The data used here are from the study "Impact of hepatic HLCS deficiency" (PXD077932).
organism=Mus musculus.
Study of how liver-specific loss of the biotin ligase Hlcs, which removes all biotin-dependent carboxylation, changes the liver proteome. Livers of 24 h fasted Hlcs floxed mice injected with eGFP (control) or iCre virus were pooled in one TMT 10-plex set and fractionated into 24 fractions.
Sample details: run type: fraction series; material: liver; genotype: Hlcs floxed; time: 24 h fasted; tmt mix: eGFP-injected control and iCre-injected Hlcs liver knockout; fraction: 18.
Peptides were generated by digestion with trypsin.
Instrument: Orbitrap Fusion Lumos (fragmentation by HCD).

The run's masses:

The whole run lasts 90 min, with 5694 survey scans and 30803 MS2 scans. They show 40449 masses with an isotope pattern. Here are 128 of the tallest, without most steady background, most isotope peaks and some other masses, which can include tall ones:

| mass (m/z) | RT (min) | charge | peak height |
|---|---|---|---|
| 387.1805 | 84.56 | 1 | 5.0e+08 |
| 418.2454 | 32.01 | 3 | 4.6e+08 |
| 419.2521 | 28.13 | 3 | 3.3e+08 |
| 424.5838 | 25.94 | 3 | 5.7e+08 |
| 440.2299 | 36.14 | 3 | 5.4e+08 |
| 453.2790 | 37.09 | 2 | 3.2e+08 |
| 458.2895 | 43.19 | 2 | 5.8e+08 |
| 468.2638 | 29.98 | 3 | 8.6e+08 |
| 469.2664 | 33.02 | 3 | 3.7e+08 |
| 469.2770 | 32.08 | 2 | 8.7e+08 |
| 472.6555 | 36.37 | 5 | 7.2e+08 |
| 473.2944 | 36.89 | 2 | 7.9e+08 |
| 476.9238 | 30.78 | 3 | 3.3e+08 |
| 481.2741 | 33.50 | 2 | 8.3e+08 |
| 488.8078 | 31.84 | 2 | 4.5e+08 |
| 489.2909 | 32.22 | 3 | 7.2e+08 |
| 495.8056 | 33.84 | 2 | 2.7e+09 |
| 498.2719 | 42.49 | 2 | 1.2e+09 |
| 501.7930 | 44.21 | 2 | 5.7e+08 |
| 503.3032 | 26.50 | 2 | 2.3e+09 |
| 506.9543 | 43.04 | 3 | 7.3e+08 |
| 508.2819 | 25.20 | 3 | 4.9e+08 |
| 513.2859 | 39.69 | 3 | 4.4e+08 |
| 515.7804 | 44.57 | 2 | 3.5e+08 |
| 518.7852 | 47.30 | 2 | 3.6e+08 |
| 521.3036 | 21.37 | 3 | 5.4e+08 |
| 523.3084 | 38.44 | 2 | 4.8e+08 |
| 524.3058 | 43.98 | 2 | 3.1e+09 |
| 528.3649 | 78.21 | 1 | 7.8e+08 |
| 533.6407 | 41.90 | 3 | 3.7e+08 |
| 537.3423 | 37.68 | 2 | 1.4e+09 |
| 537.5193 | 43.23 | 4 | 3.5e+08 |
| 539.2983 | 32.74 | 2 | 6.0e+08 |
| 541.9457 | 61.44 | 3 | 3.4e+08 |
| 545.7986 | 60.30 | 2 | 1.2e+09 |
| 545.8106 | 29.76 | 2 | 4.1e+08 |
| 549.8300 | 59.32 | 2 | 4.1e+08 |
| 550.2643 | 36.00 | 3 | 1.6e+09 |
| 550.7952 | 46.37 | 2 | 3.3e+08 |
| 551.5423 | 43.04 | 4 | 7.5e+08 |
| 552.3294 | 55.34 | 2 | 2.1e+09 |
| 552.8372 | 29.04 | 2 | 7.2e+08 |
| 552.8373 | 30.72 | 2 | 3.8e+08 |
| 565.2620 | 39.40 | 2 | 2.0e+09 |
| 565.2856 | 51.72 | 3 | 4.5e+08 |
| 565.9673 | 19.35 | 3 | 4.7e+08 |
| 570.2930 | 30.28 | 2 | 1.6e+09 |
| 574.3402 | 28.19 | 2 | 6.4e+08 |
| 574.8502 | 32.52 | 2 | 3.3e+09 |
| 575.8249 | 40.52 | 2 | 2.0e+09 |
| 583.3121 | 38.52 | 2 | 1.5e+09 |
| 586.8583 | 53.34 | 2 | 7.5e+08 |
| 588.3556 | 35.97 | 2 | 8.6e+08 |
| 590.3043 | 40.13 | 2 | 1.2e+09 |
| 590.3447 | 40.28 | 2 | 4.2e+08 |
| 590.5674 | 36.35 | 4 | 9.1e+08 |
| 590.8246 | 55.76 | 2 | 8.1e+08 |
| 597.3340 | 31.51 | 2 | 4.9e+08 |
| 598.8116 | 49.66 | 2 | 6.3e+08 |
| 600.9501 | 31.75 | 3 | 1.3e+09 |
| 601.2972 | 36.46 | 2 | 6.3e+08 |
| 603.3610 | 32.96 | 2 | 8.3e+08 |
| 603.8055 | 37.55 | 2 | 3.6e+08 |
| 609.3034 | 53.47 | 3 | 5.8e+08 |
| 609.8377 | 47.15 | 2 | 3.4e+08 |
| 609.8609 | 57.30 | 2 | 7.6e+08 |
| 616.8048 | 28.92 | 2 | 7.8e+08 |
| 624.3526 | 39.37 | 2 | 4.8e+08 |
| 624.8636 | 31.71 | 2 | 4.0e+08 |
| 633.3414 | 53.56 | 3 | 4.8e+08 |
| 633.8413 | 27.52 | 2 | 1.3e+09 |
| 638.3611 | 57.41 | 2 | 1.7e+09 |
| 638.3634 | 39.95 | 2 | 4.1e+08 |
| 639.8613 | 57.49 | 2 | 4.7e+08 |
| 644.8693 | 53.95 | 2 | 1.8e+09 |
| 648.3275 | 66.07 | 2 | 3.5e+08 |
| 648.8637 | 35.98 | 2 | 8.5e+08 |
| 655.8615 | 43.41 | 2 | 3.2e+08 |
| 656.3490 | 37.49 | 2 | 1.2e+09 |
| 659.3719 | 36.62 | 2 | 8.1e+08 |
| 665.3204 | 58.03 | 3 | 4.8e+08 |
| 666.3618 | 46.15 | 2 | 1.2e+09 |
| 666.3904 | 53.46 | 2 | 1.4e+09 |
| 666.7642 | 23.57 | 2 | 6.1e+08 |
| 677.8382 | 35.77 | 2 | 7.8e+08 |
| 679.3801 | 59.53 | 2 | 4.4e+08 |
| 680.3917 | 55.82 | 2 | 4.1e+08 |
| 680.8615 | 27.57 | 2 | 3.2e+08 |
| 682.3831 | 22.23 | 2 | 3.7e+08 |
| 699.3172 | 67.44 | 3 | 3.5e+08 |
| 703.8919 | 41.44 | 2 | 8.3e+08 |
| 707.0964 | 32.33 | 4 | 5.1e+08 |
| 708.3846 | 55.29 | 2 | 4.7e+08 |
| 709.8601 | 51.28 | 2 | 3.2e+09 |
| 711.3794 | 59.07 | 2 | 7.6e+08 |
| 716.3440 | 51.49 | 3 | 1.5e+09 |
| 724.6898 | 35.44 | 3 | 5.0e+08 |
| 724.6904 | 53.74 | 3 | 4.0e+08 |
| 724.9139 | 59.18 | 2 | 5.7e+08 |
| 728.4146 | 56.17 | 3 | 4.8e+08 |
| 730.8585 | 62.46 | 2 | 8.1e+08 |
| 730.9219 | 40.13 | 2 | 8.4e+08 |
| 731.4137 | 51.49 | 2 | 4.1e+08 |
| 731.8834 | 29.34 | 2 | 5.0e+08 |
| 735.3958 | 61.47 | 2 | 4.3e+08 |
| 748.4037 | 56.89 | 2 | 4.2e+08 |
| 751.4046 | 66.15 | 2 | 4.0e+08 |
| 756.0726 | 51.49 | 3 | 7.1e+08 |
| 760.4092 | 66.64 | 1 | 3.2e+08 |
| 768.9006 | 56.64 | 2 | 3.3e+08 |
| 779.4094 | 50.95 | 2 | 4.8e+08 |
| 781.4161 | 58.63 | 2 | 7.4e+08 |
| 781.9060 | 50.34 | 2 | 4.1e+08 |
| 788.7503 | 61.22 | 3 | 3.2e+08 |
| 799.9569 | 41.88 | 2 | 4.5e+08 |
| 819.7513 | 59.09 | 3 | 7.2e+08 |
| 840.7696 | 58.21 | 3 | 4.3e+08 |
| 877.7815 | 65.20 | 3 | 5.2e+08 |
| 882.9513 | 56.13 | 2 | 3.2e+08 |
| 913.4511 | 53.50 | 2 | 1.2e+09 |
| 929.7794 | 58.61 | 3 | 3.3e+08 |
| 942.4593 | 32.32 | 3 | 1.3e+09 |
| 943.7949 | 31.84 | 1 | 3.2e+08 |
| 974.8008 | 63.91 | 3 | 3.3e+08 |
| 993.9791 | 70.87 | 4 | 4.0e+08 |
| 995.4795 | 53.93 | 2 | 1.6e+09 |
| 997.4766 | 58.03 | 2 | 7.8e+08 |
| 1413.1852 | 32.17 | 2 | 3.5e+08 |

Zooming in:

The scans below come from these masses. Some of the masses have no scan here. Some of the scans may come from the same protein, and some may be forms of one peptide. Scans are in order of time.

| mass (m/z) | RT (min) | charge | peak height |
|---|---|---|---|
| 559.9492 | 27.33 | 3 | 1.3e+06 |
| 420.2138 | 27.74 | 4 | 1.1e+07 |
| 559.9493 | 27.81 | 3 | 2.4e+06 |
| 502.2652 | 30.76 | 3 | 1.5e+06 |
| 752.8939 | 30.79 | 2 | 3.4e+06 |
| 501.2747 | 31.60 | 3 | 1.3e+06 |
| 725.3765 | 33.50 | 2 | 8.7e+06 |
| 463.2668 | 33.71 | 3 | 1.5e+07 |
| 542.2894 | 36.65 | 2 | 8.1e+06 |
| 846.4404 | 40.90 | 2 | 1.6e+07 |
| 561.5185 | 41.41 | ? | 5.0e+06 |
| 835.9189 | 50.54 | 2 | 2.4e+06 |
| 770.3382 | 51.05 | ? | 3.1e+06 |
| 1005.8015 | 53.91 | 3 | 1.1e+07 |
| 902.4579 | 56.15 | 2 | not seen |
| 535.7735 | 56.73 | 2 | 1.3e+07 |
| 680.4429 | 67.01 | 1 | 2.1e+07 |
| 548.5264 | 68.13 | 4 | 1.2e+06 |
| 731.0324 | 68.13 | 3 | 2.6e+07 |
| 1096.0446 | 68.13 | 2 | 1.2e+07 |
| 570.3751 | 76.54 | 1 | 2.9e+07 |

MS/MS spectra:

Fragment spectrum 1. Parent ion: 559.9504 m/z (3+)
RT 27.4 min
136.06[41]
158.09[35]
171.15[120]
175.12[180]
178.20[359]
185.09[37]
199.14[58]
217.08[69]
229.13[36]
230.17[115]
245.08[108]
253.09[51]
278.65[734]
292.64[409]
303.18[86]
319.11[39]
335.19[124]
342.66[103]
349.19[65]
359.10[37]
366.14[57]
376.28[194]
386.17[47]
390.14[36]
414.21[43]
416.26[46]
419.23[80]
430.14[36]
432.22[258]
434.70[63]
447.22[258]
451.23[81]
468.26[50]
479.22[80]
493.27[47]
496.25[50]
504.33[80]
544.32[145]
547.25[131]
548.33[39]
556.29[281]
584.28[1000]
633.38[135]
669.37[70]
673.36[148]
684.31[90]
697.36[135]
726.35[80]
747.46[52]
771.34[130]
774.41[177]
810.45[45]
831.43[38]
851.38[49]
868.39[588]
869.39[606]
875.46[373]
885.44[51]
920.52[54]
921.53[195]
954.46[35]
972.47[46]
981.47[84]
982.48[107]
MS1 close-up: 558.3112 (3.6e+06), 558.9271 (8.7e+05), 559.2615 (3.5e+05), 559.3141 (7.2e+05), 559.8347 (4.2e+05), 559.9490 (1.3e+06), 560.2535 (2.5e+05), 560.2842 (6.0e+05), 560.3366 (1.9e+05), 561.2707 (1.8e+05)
Fragment assignments: 158.09 y1-NH3, 175.12 y1, 185.09 PS internal, 217.08 DE-CO internal, 229.13 y2-NH3, 230.17 intact tag, 245.08 DE internal, 253.09 HD internal, 292.64 b3++, 303.18 y3, 342.66 y6++, 349.19 b4++, 386.17 y7++, 414.21 y4-H2O, 419.23 a2, 432.22 y4, 434.70 y8++, 447.22 b2, 547.25 y5, 556.29 a3, 584.28 b3, 669.37 a4, 684.31 y6, 697.36 b4, 771.34 y7, 810.45 b5, 868.39 y8, 869.39 y8 iso1, 981.47 y9
Sequence: (tmt)-GC(cam)HILPSHDEGAR
Match confidence: almost certain
From: Polymeric immunoglobulin receptor (Pigr, O70570)

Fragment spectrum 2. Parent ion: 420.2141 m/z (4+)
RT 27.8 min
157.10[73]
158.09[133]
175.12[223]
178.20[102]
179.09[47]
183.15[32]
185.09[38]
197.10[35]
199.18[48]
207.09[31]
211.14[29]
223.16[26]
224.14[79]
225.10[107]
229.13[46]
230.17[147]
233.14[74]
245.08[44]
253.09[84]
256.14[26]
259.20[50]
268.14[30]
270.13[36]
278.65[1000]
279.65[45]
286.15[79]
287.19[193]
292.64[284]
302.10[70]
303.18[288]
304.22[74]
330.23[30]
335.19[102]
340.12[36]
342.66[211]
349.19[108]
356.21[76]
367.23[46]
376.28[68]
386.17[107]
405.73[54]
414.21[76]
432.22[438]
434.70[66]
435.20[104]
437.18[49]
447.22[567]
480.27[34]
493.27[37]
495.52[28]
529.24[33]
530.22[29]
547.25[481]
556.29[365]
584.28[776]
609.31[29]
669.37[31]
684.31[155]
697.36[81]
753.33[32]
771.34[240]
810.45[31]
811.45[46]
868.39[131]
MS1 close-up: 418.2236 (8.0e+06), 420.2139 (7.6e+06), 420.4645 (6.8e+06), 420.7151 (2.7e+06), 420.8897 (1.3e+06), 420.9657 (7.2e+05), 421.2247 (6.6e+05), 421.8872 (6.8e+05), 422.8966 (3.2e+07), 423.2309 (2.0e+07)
The same neutral mass as scan 1, at another charge and at about the same time. Shared peaks include scan 1's y4, y5, y6, y6++, y7, y7++, y8 and y8++.
Fragment assignments: 157.10 PS-CO internal, 158.09 y1-NH3, 175.12 y1, 183.15 LP-CO internal, 185.09 PS internal, 197.10 SH-CO internal, 207.09 SH-H2O internal, 211.14 LP internal, 225.10 SH internal, 229.13 y2-NH3, 230.17 intact tag, 245.08 DE internal, 253.09 HD internal, 259.20 a1, 286.15 y3-NH3, 287.19 b1, 292.64 b3++, 302.10 DEG internal, 303.18 y3, 340.12 SHD internal, 342.66 y6++, 349.19 b4++, 386.17 y7++, 405.73 b5++, 414.21 y4-H2O, 432.22 y4, 434.70 y8++, 437.18 PSHD internal, 447.22 b2, 529.24 y5-H2O, 530.22 y5-NH3, 547.25 y5, 556.29 a3, 584.28 b3, 669.37 a4, 684.31 y6, 697.36 b4, 753.33 y7-H2O, 771.34 y7, 810.45 b5, 868.39 y8
Sequence: (tmt)-GC(cam)HILPSHDEGAR
Match confidence: almost certain
From: Polymeric immunoglobulin receptor (Pigr, O70570)

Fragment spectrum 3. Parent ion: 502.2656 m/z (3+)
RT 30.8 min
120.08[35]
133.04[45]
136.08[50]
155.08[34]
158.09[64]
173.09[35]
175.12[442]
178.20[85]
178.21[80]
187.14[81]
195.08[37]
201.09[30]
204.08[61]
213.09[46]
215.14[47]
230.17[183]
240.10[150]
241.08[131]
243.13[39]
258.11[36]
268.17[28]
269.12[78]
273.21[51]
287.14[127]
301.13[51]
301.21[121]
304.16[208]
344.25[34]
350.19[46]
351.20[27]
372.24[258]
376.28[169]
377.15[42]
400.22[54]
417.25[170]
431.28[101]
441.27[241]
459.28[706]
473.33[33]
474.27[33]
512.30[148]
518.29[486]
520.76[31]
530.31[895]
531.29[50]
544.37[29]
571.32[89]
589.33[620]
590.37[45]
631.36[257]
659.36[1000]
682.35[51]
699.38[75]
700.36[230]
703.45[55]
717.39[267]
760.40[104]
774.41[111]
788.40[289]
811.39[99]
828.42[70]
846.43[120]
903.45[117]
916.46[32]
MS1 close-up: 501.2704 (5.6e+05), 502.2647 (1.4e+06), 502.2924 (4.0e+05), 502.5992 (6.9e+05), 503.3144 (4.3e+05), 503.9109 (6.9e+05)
Fragment assignments: 155.08 AT-H2O internal, 158.09 y1-NH3, 173.09 AT internal, 175.12 y1, 187.14 TI-CO internal, 201.09 AE internal, 215.14 TI internal, 230.17 intact tag, 240.10 EQ-H2O internal, 243.13 IE internal, 258.11 EQ internal, 273.21 a1, 287.14 y2-NH3, 301.21 b1, 304.16 y2, 344.25 a2, 350.19 y6-H2O++, 372.24 b2, 400.22 y3-NH3, 417.25 y3, 431.28 a3, 441.27 b3-H2O, 459.28 b3, 512.30 b4-H2O, 518.29 y4, 530.31 b4, 571.32 y5-H2O, 589.33 y5, 631.36 a5, 659.36 b5, 699.38 y6-H2O, 700.36 y6-NH3, 717.39 y6, 760.40 a6, 788.40 b6, 828.42 y7-H2O, 846.43 y7, 916.46 b7
Sequence: (tmt)-AASAEEQATIER
Match confidence: almost certain
From: Small ribosomal subunit protein uS7m (Mrps7, Q80X85)

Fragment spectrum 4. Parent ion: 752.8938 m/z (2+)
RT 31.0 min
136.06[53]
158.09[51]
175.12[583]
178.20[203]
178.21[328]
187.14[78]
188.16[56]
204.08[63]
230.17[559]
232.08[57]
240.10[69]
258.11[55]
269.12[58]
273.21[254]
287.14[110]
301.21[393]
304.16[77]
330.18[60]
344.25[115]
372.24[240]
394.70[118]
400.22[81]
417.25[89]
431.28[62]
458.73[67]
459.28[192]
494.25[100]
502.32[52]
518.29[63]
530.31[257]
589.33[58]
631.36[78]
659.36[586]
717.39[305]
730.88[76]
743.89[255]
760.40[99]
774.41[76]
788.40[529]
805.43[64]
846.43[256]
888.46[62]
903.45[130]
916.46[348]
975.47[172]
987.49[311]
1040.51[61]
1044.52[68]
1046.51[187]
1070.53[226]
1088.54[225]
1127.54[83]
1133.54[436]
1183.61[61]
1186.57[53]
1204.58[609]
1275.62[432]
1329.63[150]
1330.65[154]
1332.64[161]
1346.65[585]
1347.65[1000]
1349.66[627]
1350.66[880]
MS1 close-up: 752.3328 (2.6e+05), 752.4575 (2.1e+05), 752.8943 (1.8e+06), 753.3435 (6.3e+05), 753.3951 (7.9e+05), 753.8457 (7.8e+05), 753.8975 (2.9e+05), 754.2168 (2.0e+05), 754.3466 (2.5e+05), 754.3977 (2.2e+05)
The same neutral mass as scan 3, in a different charge state and at about the same time. The peaks in common include scan 3's b7, y1, y2, y3, y4, y5, y6 and y7.
Fragment assignments: 158.09 y1-NH3, 175.12 y1, 230.17 intact tag, 240.10 EQ-H2O internal, 258.11 EQ internal, 273.21 a1, 287.14 y2-NH3, 301.21 b1, 304.16 y2, 344.25 a2, 372.24 b2, 400.22 y3-NH3, 417.25 y3, 431.28 a3, 459.28 b3, 502.32 a4, 518.29 y4, 530.31 b4, 589.33 y5, 631.36 a5, 659.36 b5, 717.39 y6, 743.89 precursor-H2O++, 760.40 a6, 788.40 b6, 846.43 y7, 888.46 a7, 916.46 b7, 975.47 y8, 987.49 b8, 1046.51 y9, 1070.53 b9-H2O, 1088.54 b9, 1133.54 y10, 1183.61 b10-H2O, 1186.57 y11-H2O, 1204.58 y11
Sequence: (tmt)-AASAEEQATIER
Match confidence: almost certain
From: Small ribosomal subunit protein uS7m (Mrps7, Q80X85)

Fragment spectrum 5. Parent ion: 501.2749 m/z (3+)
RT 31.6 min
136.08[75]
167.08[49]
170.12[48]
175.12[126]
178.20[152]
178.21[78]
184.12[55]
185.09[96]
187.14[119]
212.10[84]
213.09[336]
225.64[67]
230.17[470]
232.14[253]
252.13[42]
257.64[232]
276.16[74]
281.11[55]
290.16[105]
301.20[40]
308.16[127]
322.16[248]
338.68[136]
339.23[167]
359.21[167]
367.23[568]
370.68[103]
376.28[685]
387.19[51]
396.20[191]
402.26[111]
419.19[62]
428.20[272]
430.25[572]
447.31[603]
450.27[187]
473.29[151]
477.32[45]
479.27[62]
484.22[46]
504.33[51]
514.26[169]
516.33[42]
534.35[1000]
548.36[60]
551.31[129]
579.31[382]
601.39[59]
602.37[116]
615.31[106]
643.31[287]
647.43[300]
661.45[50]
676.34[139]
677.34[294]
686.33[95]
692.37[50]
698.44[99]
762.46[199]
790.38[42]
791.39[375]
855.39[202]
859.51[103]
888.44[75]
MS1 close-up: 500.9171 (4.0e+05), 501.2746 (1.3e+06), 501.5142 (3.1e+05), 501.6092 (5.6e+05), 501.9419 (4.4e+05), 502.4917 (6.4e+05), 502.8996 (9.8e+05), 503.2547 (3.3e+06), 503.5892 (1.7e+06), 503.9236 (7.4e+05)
Fragment assignments: 184.12 b1++, 185.09 PD-CO internal, 213.09 PD internal, 230.17 intact tag, 257.64 b2++, 322.16 b3++, 339.23 a1, 367.23 b1, 370.68 b4++, 376.28 y1, 419.19 b5-H2O++, 428.20 b5++, 447.31 y2, 450.27 b2-CH4SO, 514.26 b2, 516.33 y3-H2O, 534.35 y3, 579.31 b3-CH4SO, 615.31 a3, 643.31 b3, 647.43 y4, 762.46 y5, 791.39 b5-CH4SO, 855.39 b5, 859.51 y6
Sequence: (tmt)-HM(ox)EPDLSAK(tmt)
Match confidence: almost certain
From: Evolutionarily conserved signaling intermediate in Toll pathway, mitochondrial (Ecsit, Q9QZH6)

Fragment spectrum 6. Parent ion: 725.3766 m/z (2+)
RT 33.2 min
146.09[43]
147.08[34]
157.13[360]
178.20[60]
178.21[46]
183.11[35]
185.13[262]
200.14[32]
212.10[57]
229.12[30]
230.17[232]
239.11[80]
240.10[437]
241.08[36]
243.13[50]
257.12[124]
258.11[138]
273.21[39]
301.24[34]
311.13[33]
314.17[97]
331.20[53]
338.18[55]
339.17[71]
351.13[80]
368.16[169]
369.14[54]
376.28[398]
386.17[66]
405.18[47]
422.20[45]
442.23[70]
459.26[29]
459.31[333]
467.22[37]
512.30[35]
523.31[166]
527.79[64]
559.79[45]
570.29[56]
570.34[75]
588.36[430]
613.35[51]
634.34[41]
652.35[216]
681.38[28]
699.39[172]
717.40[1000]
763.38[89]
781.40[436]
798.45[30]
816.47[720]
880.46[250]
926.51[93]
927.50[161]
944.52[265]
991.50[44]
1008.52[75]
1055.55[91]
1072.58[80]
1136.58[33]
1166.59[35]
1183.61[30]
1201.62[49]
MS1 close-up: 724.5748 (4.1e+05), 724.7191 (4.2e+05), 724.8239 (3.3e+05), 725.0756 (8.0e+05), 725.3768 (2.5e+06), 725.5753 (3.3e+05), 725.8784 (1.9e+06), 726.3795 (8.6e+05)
Fragment assignments: 157.13 a2, 185.13 b2, 230.17 intact tag, 314.17 b3, 368.16 EQQ-H2O internal, 376.28 y1, 386.17 EQQ internal, 442.23 b4, 459.31 y2-CH4SO, 523.31 y2, 559.79 y7-H2O++, 570.29 b5, 588.36 y3-CH4SO, 634.34 y3-H2O, 652.35 y3, 717.40 y4-CH4SO, 763.38 y4-H2O, 781.40 y4, 816.47 y5-CH4SO, 880.46 y5, 944.52 y6-CH4SO, 991.50 y6-NH3, 1008.52 y6, 1072.58 y7-CH4SO, 1136.58 y7, 1201.62 y8-CH4SO
Sequence: ALEQQVEEM(ox)K(tmt)
Match confidence: almost certain
From: Myosin-9 (Myh9, Q8VDD5)

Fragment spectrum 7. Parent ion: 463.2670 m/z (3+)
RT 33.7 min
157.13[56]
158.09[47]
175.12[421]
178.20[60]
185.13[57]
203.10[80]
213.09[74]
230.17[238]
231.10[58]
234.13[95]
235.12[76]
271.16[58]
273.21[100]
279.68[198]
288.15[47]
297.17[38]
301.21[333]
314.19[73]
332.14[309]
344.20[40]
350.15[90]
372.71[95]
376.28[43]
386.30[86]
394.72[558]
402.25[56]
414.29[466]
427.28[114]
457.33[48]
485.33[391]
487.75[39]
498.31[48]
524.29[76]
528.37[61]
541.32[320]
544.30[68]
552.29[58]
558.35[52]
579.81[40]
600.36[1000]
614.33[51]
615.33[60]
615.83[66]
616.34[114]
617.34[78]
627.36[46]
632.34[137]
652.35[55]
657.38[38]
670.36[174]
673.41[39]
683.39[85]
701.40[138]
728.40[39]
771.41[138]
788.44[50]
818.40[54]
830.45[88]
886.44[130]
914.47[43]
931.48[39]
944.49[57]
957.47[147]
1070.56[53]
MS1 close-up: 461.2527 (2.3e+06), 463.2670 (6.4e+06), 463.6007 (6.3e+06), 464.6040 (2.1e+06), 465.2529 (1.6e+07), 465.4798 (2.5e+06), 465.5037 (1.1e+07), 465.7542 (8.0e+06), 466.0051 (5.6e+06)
Fragment assignments: 157.13 LA-CO internal, 158.09 y1-NH3, 175.12 y1, 185.13 LA internal, 230.17 intact tag, 273.21 a1, 301.21 b1, 386.30 a2, 394.72 y7++, 414.29 b2, 457.33 a3, 485.33 b3, 487.75 y9++, 544.30 y10++, 600.36 b4, 728.40 b5, 771.41 y7-NH3, 788.44 y7, 886.44 y8-NH3, 957.47 y9-NH3, 1070.56 y10-NH3
Sequence: (tmt)-ALAN(deam)QFLAPGR
Match confidence: about even
Competing matches: (tmt)-ALEGELQRSR (less likely)
Different peptides fit this precursor.
From: Vesicle transport protein USE1 (Use1, Q9CQ56), if the peptide is right

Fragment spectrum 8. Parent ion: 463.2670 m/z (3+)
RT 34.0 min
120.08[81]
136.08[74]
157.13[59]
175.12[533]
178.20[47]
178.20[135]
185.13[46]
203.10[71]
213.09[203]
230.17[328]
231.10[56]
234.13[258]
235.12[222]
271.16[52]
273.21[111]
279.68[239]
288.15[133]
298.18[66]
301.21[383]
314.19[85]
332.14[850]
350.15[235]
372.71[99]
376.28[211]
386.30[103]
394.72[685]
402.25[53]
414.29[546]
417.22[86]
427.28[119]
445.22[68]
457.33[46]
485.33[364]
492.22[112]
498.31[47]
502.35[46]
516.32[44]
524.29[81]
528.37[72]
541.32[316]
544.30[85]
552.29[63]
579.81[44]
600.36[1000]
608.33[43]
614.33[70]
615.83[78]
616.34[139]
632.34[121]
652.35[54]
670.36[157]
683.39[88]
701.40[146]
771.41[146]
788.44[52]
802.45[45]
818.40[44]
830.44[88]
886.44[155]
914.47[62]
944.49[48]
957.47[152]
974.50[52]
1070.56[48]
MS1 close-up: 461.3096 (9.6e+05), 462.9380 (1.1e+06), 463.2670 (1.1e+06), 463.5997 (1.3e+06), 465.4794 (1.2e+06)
Fragment assignments: 120.08 imm F, 157.13 LA-CO internal, 175.12 y1, 185.13 LA internal, 230.17 intact tag, 273.21 a1, 301.21 b1, 386.30 a2, 394.72 y7++, 414.29 b2, 457.33 a3, 485.33 b3, 544.30 y10++, 600.36 b4, 771.41 y7-NH3, 788.44 y7, 886.44 y8-NH3, 957.47 y9-NH3, 974.50 y9, 1070.56 y10-NH3
Sequence: (tmt)-ALAN(deam)QFLAPGR
Match confidence: about even
Competing matches: (tmt)-ALEGELQRSR (less likely)
Different peptides fit this precursor.
From: Vesicle transport protein USE1 (Use1, Q9CQ56), if the peptide is right

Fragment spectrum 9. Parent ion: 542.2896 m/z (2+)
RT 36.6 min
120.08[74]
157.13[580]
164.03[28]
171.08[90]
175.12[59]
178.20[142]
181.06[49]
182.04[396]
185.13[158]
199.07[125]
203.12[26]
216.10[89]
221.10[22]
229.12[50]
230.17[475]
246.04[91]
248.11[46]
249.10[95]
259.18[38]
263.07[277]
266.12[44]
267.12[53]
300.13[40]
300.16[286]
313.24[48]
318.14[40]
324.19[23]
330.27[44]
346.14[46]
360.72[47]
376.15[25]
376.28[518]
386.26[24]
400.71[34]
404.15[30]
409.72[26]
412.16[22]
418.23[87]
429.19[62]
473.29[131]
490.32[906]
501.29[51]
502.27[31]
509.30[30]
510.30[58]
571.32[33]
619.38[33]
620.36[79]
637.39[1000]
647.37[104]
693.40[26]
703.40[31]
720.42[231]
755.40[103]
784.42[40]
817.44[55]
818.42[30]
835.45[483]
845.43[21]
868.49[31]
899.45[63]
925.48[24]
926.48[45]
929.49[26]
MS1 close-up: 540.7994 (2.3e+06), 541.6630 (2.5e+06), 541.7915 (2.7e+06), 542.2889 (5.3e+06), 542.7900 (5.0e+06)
Fragment assignments: 120.08 imm F, 157.13 a2, 185.13 b2, 229.12 ID internal, 230.17 intact tag, 263.07 DM(ox) internal, 300.16 b3, 376.15 IDM(ox) internal, 376.28 y1, 473.29 y2-NH3, 490.32 y2, 619.38 y3-H2O, 620.36 y3-NH3, 637.39 y3, 720.42 y4-CH4SO, 784.42 y4, 835.45 y5-CH4SO, 899.45 y5
Sequence: AIDM(ox)FNK(tmt)
Match confidence: almost certain
From: Mitochondrial import receptor subunit TOM70 (Tomm70, Q9CZW5)

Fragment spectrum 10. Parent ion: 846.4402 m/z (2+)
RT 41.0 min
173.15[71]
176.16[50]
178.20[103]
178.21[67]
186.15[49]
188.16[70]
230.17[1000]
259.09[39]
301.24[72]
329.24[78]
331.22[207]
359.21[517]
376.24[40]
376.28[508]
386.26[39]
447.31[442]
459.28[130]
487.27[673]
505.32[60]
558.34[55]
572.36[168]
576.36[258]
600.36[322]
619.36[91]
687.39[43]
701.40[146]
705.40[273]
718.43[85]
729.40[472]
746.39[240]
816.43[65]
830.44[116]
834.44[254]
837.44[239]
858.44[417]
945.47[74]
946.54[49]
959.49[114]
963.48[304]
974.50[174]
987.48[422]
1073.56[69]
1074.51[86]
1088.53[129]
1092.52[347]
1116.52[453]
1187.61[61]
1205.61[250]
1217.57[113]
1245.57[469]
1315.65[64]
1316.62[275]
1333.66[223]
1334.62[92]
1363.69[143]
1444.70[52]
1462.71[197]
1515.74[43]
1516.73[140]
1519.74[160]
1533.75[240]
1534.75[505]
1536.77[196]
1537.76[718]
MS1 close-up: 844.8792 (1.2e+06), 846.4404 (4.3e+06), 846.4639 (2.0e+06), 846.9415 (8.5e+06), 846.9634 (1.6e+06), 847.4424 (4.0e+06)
Fragment assignments: 230.17 intact tag, 259.09 EE internal, 331.22 a1, 359.21 b1, 376.28 y1, 447.31 y2, 459.28 a2, 487.27 b2, 558.34 y3-H2O, 572.36 a3, 576.36 y3, 600.36 b3, 687.39 y4-H2O, 701.40 a4, 705.40 y4, 729.40 b4, 816.43 y5-H2O, 830.44 a5, 834.44 y5, 837.44 precursor-H2O++, 858.44 b5, 945.47 y6-H2O, 959.49 a6, 963.48 y6, 987.48 b6, 1074.51 y7-H2O, 1088.53 a7, 1092.52 y7, 1116.52 b7, 1187.61 y8-H2O, 1205.61 y8, 1217.57 a8, 1245.57 b8, 1315.65 y9-H2O, 1316.62 b9, 1333.66 y9
Sequence: (tmt)-EQLEEEEEAK(tmt)
Match confidence: almost certain
From: Myosin-9 (Myh9, Q8VDD5)
Apparently also in the isolation window: (tmt)-VGGTSDVEVNEK(tmt)/2 at m/z 846.46, with 386.26 b2, 505.32 y2, 619.36 y3, 718.43 y4, 746.39 b6, 946.54 y6, 974.50 b8, 1073.56 b9, 1363.69 y11

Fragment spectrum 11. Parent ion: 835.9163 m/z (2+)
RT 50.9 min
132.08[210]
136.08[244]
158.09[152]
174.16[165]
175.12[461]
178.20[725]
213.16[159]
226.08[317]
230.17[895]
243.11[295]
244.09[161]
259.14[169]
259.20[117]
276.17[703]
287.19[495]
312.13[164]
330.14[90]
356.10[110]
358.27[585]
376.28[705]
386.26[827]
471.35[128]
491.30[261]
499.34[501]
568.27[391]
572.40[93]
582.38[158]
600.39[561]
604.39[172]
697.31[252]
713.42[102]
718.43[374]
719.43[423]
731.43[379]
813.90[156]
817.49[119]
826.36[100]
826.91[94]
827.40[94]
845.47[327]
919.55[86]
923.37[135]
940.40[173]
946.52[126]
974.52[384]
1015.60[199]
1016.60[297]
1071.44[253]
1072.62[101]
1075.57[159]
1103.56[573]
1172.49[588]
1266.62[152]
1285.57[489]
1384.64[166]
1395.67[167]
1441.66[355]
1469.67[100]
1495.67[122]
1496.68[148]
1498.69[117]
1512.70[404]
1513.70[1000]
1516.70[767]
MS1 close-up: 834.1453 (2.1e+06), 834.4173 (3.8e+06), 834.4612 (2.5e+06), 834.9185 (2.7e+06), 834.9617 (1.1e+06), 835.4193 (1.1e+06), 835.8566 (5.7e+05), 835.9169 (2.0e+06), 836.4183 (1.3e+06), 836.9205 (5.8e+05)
Fragment assignments: 136.08 imm Y, 158.09 y1-NH3, 175.12 y1, 213.16 VI internal, 226.08 NE-H2O internal, 230.17 intact tag, 244.09 NE internal, 259.14 y2-NH3, 259.20 a1, 276.17 y2, 287.19 b1, 358.27 a2, 386.26 b2, 471.35 a3, 499.34 b3, 568.27 y4, 572.40 a4, 582.38 b4-H2O, 600.39 b4, 697.31 y5, 713.42 b5-H2O, 731.43 b5, 826.36 y6, 826.91 precursor-H2O++, 827.40 precursor-NH3++, 845.47 b6, 923.37 y7-NH3, 940.40 y7, 946.52 a7, 974.52 b7, 1071.44 y8, 1075.57 a8, 1103.56 b8, 1172.49 y9, 1266.62 b9, 1285.57 y10, 1384.64 y11, 1395.67 b10
Sequence: (tmt)-GVITMNEEYETR
Match confidence: almost certain
From: Phosphatidylglycerophosphatase and protein-tyrosine phosphatase 1 (Ptpmt1, Q66GT5)

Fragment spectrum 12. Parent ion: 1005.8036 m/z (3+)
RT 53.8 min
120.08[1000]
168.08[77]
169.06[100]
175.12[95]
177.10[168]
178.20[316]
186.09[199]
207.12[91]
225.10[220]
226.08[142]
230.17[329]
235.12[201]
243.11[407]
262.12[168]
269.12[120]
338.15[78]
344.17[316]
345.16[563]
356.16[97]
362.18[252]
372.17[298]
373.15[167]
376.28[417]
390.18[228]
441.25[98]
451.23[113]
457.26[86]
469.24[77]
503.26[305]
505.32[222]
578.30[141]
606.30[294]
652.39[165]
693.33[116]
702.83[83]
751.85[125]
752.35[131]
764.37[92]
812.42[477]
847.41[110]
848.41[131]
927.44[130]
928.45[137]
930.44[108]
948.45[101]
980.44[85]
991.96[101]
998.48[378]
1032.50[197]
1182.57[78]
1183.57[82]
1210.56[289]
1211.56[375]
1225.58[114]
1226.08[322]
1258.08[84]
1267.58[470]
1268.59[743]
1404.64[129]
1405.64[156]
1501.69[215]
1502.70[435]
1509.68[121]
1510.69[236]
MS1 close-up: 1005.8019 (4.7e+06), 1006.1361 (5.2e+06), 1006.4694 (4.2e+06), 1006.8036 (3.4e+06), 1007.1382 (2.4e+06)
Fragment assignments: 120.08 imm F, 168.08 b2-H2O, 169.06 b2-NH3, 186.09 b2, 207.12 PH-CO internal, 225.10 b3-H2O, 226.08 b3-NH3, 230.17 intact tag, 235.12 PH internal, 243.11 b3, 262.12 GGF internal, 269.12 PGGG internal, 356.16 PGGGS internal, 362.18 a4, 372.17 b4-H2O, 373.15 b4-NH3, 376.28 y1, 390.18 b4, 469.24 PGGGSL internal, 503.26 b5, 505.32 y2, 652.39 y3, 702.83 y10++, 812.42 y4, 927.44 y5, 928.45 y5 iso1, 998.48 y6, 1210.56 y8, 1211.56 y8 iso1, 1267.58 y9, 1404.64 y10, 1405.64 y10 iso1, 1501.69 y11
Sequence: QGGFLPGGGSLHSAM(ox)TPHGPDADC(cam)FEK(tmt)
Match confidence: about even
Competing matches: QGGFLP(ox)GGGSLHSAMTPHGPDADC(cam)FEK(tmt) (about even)
The site of the modification is ambiguous.
From: Homogentisate 1,2-dioxygenase (Hgd, O09173)

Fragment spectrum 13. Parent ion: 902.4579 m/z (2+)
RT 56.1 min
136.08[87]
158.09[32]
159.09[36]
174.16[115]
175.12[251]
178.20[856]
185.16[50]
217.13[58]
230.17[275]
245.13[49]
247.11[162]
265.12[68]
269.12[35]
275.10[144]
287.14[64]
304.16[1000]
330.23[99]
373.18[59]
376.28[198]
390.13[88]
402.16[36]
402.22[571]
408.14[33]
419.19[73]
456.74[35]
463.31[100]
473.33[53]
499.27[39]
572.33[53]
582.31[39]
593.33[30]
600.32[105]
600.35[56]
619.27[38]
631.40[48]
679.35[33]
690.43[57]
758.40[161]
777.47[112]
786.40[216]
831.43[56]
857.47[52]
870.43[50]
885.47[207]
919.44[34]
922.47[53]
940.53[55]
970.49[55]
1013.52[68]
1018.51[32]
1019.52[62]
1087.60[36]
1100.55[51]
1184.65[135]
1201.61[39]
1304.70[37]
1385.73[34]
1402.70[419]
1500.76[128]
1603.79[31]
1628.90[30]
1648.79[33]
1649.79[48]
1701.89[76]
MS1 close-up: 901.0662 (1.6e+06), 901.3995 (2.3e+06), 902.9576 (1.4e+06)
Fragment assignments: 158.09 y1-NH3, 159.09 imm W, 175.12 y1, 230.17 intact tag, 287.14 y2-NH3, 304.16 y2, 402.16 y3-NH3, 402.22 b2, 419.19 y3, 499.27 b3, 572.33 a4, 582.31 b4-H2O, 600.32 b4, 758.40 a5, 786.40 b5, 857.47 a6, 885.47 b6, 919.44 y8, 1013.52 b7, 1018.51 y9, 1100.55 b8, 1201.61 b9, 1385.73 b11, 1402.70 y12, 1500.76 b12
Sequence: (tmt)-GDPTWVQSTIAN(deam)ER
Match confidence: almost certain
From: Sulfotransferase 2A8 (Sult2a8, Q8BGL3)

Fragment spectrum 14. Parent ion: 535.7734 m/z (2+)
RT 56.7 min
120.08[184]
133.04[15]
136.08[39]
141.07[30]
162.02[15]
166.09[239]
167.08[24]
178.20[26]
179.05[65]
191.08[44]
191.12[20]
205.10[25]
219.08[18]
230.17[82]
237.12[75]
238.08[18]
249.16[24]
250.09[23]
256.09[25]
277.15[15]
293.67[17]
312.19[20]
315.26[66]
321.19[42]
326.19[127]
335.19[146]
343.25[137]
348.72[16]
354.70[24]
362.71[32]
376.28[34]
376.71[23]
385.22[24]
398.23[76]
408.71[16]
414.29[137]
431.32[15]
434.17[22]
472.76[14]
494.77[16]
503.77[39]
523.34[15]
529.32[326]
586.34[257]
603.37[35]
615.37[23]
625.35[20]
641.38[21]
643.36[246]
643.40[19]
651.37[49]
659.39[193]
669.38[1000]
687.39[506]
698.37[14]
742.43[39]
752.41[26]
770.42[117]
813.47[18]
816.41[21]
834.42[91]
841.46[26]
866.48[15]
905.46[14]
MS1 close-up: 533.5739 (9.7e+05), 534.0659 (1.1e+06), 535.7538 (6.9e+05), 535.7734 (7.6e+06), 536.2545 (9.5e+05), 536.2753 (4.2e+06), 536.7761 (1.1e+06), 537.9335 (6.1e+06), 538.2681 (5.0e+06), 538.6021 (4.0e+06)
Fragment assignments: 120.08 imm F, 166.09 y1, 191.08 M(ox)A-CO internal, 219.08 M(ox)A internal, 230.17 intact tag, 237.12 y2, 315.26 a1, 343.25 b1, 414.29 b2, 503.77 precursor-CH4SO++, 529.32 b3, 586.34 b4, 659.39 a5, 669.38 b5-H2O, 687.39 b5, 770.42 b6-CH4SO, 816.41 b6-H2O, 834.42 b6, 841.46 b7-CH4SO, 905.46 b7
Sequence: (tmt)-IADGTM(ox)AF
Match confidence: almost certain
From: Homogentisate 1,2-dioxygenase (Hgd, O09173)

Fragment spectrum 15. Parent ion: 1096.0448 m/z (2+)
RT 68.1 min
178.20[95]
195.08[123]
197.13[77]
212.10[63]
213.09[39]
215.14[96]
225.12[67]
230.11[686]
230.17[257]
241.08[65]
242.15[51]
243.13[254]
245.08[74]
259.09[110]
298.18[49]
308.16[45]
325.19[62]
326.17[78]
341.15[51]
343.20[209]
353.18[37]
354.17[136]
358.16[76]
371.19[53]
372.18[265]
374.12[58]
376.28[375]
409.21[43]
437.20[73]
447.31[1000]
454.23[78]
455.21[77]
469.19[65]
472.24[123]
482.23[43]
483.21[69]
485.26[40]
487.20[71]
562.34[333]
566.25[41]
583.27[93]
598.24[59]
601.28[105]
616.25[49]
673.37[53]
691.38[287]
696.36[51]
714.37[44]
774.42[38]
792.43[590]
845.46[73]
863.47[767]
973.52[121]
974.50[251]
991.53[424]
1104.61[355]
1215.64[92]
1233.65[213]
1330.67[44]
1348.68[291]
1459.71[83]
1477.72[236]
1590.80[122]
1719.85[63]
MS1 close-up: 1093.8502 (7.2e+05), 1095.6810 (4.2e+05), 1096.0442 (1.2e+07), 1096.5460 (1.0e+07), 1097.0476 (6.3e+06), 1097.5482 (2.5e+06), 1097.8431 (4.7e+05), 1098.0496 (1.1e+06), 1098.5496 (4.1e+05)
Fragment assignments: 212.10 b2-H2O, 213.09 b2-NH3, 215.14 LE-CO internal, 225.12 LE-H2O internal, 230.11 b2, 230.17 intact tag, 241.08 EE-H2O internal, 242.15 QL internal, 243.13 LE internal, 245.08 ED internal, 259.09 EE internal, 325.19 b3-H2O, 326.17 b3-NH3, 343.20 b3, 353.18 QLE-H2O internal, 354.17 LEE-H2O internal, 358.16 LED internal, 371.19 QLE internal, 372.18 LEE internal, 374.12 EDE internal, 376.28 y1, 447.31 y2, 454.23 b4-H2O, 455.21 b4-NH3, 472.24 b4, 485.26 LEEL internal, 487.20 ELED internal, 562.34 y3, 583.27 b5-H2O, 601.28 b5, 673.37 y4-H2O, 691.38 y4, 696.36 b6-H2O, 714.37 b6, 774.42 y5-H2O, 792.43 y5, 845.46 y6-H2O, 863.47 y6, 973.52 y7-H2O, 974.50 y7-NH3, 991.53 y7, 1104.61 y8, 1215.64 y9-H2O, 1233.65 y9, 1330.67 y10-H2O, 1348.68 y10, 1459.71 y11-H2O, 1477.72 y11, 1590.80 y12, 1719.85 y13
Sequence: TQLEELEDELQATEDAK(tmt)
Match confidence: almost certain
From: Myosin-9 (Myh9, Q8VDD5) (or a close relative)

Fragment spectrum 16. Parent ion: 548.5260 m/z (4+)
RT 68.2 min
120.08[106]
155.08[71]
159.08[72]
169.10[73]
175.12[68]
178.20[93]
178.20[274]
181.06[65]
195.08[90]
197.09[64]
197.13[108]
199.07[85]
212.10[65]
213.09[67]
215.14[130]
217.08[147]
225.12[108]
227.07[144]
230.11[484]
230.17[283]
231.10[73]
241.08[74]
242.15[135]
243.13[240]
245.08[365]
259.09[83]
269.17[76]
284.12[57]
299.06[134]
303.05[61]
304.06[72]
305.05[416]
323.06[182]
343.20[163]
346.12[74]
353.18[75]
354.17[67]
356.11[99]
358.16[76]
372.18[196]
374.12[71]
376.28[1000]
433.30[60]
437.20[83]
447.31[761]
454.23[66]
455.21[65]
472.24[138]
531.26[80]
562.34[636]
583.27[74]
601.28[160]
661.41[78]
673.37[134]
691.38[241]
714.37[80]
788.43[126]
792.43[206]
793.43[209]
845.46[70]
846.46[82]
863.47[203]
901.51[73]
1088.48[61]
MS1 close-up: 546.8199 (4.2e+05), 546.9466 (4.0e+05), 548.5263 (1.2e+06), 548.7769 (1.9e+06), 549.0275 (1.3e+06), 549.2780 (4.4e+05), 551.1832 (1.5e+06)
The same neutral mass as scan 15, in a different charge state and at about the same time. Shared peaks include that scan's b5, b6, y1, y2, y3, y4, y5 and y6.
Fragment assignments: 212.10 b2-H2O, 213.09 b2-NH3, 215.14 LE-CO internal, 217.08 ED-CO internal, 225.12 LE-H2O internal, 227.07 ED-H2O internal, 230.11 b2, 230.17 intact tag, 231.10 TE internal, 241.08 EE-H2O internal, 242.15 QL internal, 243.13 LE internal, 245.08 ED internal, 259.09 EE internal, 343.20 b3, 346.12 TED internal, 354.17 LEE-H2O internal, 356.11 EDE-H2O internal, 358.16 LED internal, 372.18 LEE internal, 374.12 EDE internal, 376.28 y1, 447.31 y2, 454.23 b4-H2O, 455.21 b4-NH3, 472.24 b4, 562.34 y3, 583.27 b5-H2O, 601.28 b5, 673.37 y4-H2O, 691.38 y4, 714.37 b6, 792.43 y5, 793.43 y5 iso1, 845.46 y6-H2O, 863.47 y6
Sequence: TQLEELEDELQATEDAK(tmt)
Match confidence: almost certain
From: Myosin-9 (Myh9, Q8VDD5) (or a close relative)

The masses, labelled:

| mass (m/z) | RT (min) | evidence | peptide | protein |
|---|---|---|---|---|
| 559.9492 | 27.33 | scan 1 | (tmt)-GC(cam)HILPSHDEGAR | Pigr |
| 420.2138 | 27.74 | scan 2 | (tmt)-GC(cam)HILPSHDEGAR | Pigr |
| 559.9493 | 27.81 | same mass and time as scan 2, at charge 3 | (tmt)-GC(cam)HILPSHDEGAR | Pigr |
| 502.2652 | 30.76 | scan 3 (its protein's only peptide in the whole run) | (tmt)-AASAEEQATIER | Mrps7 (rests on one peptide) |
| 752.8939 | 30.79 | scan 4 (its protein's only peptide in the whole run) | (tmt)-AASAEEQATIER | Mrps7 (rests on one peptide) |
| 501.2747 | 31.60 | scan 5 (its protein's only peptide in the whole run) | (tmt)-HM(ox)EPDLSAK(tmt) | Ecsit (rests on one peptide) |
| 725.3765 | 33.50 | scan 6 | ALEQQVEEM(ox)K(tmt) | Myh9 |
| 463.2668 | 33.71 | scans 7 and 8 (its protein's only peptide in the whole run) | (tmt)-ALAN(deam)QFLAPGR (uncertain) | Use1, if the peptide is right (rests on one peptide) |
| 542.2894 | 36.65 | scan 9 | AIDM(ox)FNK(tmt) | Tomm70 |
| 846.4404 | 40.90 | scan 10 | (tmt)-EQLEEEEEAK(tmt) | Myh9 |
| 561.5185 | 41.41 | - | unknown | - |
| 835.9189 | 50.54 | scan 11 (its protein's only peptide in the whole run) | (tmt)-GVITMNEEYETR | Ptpmt1 (rests on one peptide) |
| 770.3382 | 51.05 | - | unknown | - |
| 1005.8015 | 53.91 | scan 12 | QGGFLPGGGSLHSAM(ox)TPHGPDADC(cam)FEK(tmt) (site uncertain) | Hgd |
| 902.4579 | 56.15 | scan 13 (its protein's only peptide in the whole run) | (tmt)-GDPTWVQSTIAN(deam)ER | Sult2a8 (rests on one peptide) |
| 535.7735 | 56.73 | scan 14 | (tmt)-IADGTM(ox)AF | Hgd |
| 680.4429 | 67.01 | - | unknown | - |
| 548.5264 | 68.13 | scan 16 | TQLEELEDELQATEDAK(tmt) | Myh9 (or a close relative) |
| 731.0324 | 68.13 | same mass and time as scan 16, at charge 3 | TQLEELEDELQATEDAK(tmt) | Myh9 (or a close relative) |
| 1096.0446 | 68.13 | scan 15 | TQLEELEDELQATEDAK(tmt) | Myh9 (or a close relative) |
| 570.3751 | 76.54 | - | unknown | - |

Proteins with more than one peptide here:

- Scans 6, 10, 15 and 16: 3 peptides of Myosin-9 (Myh9, Q8VDD5). These scans cover residues 1343-1352 and 1529-1555 of its 1960 residues. 1 of the peptides could also come from a close relative.
- Scans 12 and 14: 2 peptides of Homogentisate 1,2-dioxygenase (Hgd, O09173). These scans cover residues 354-380 and 391-398 of its 445 residues.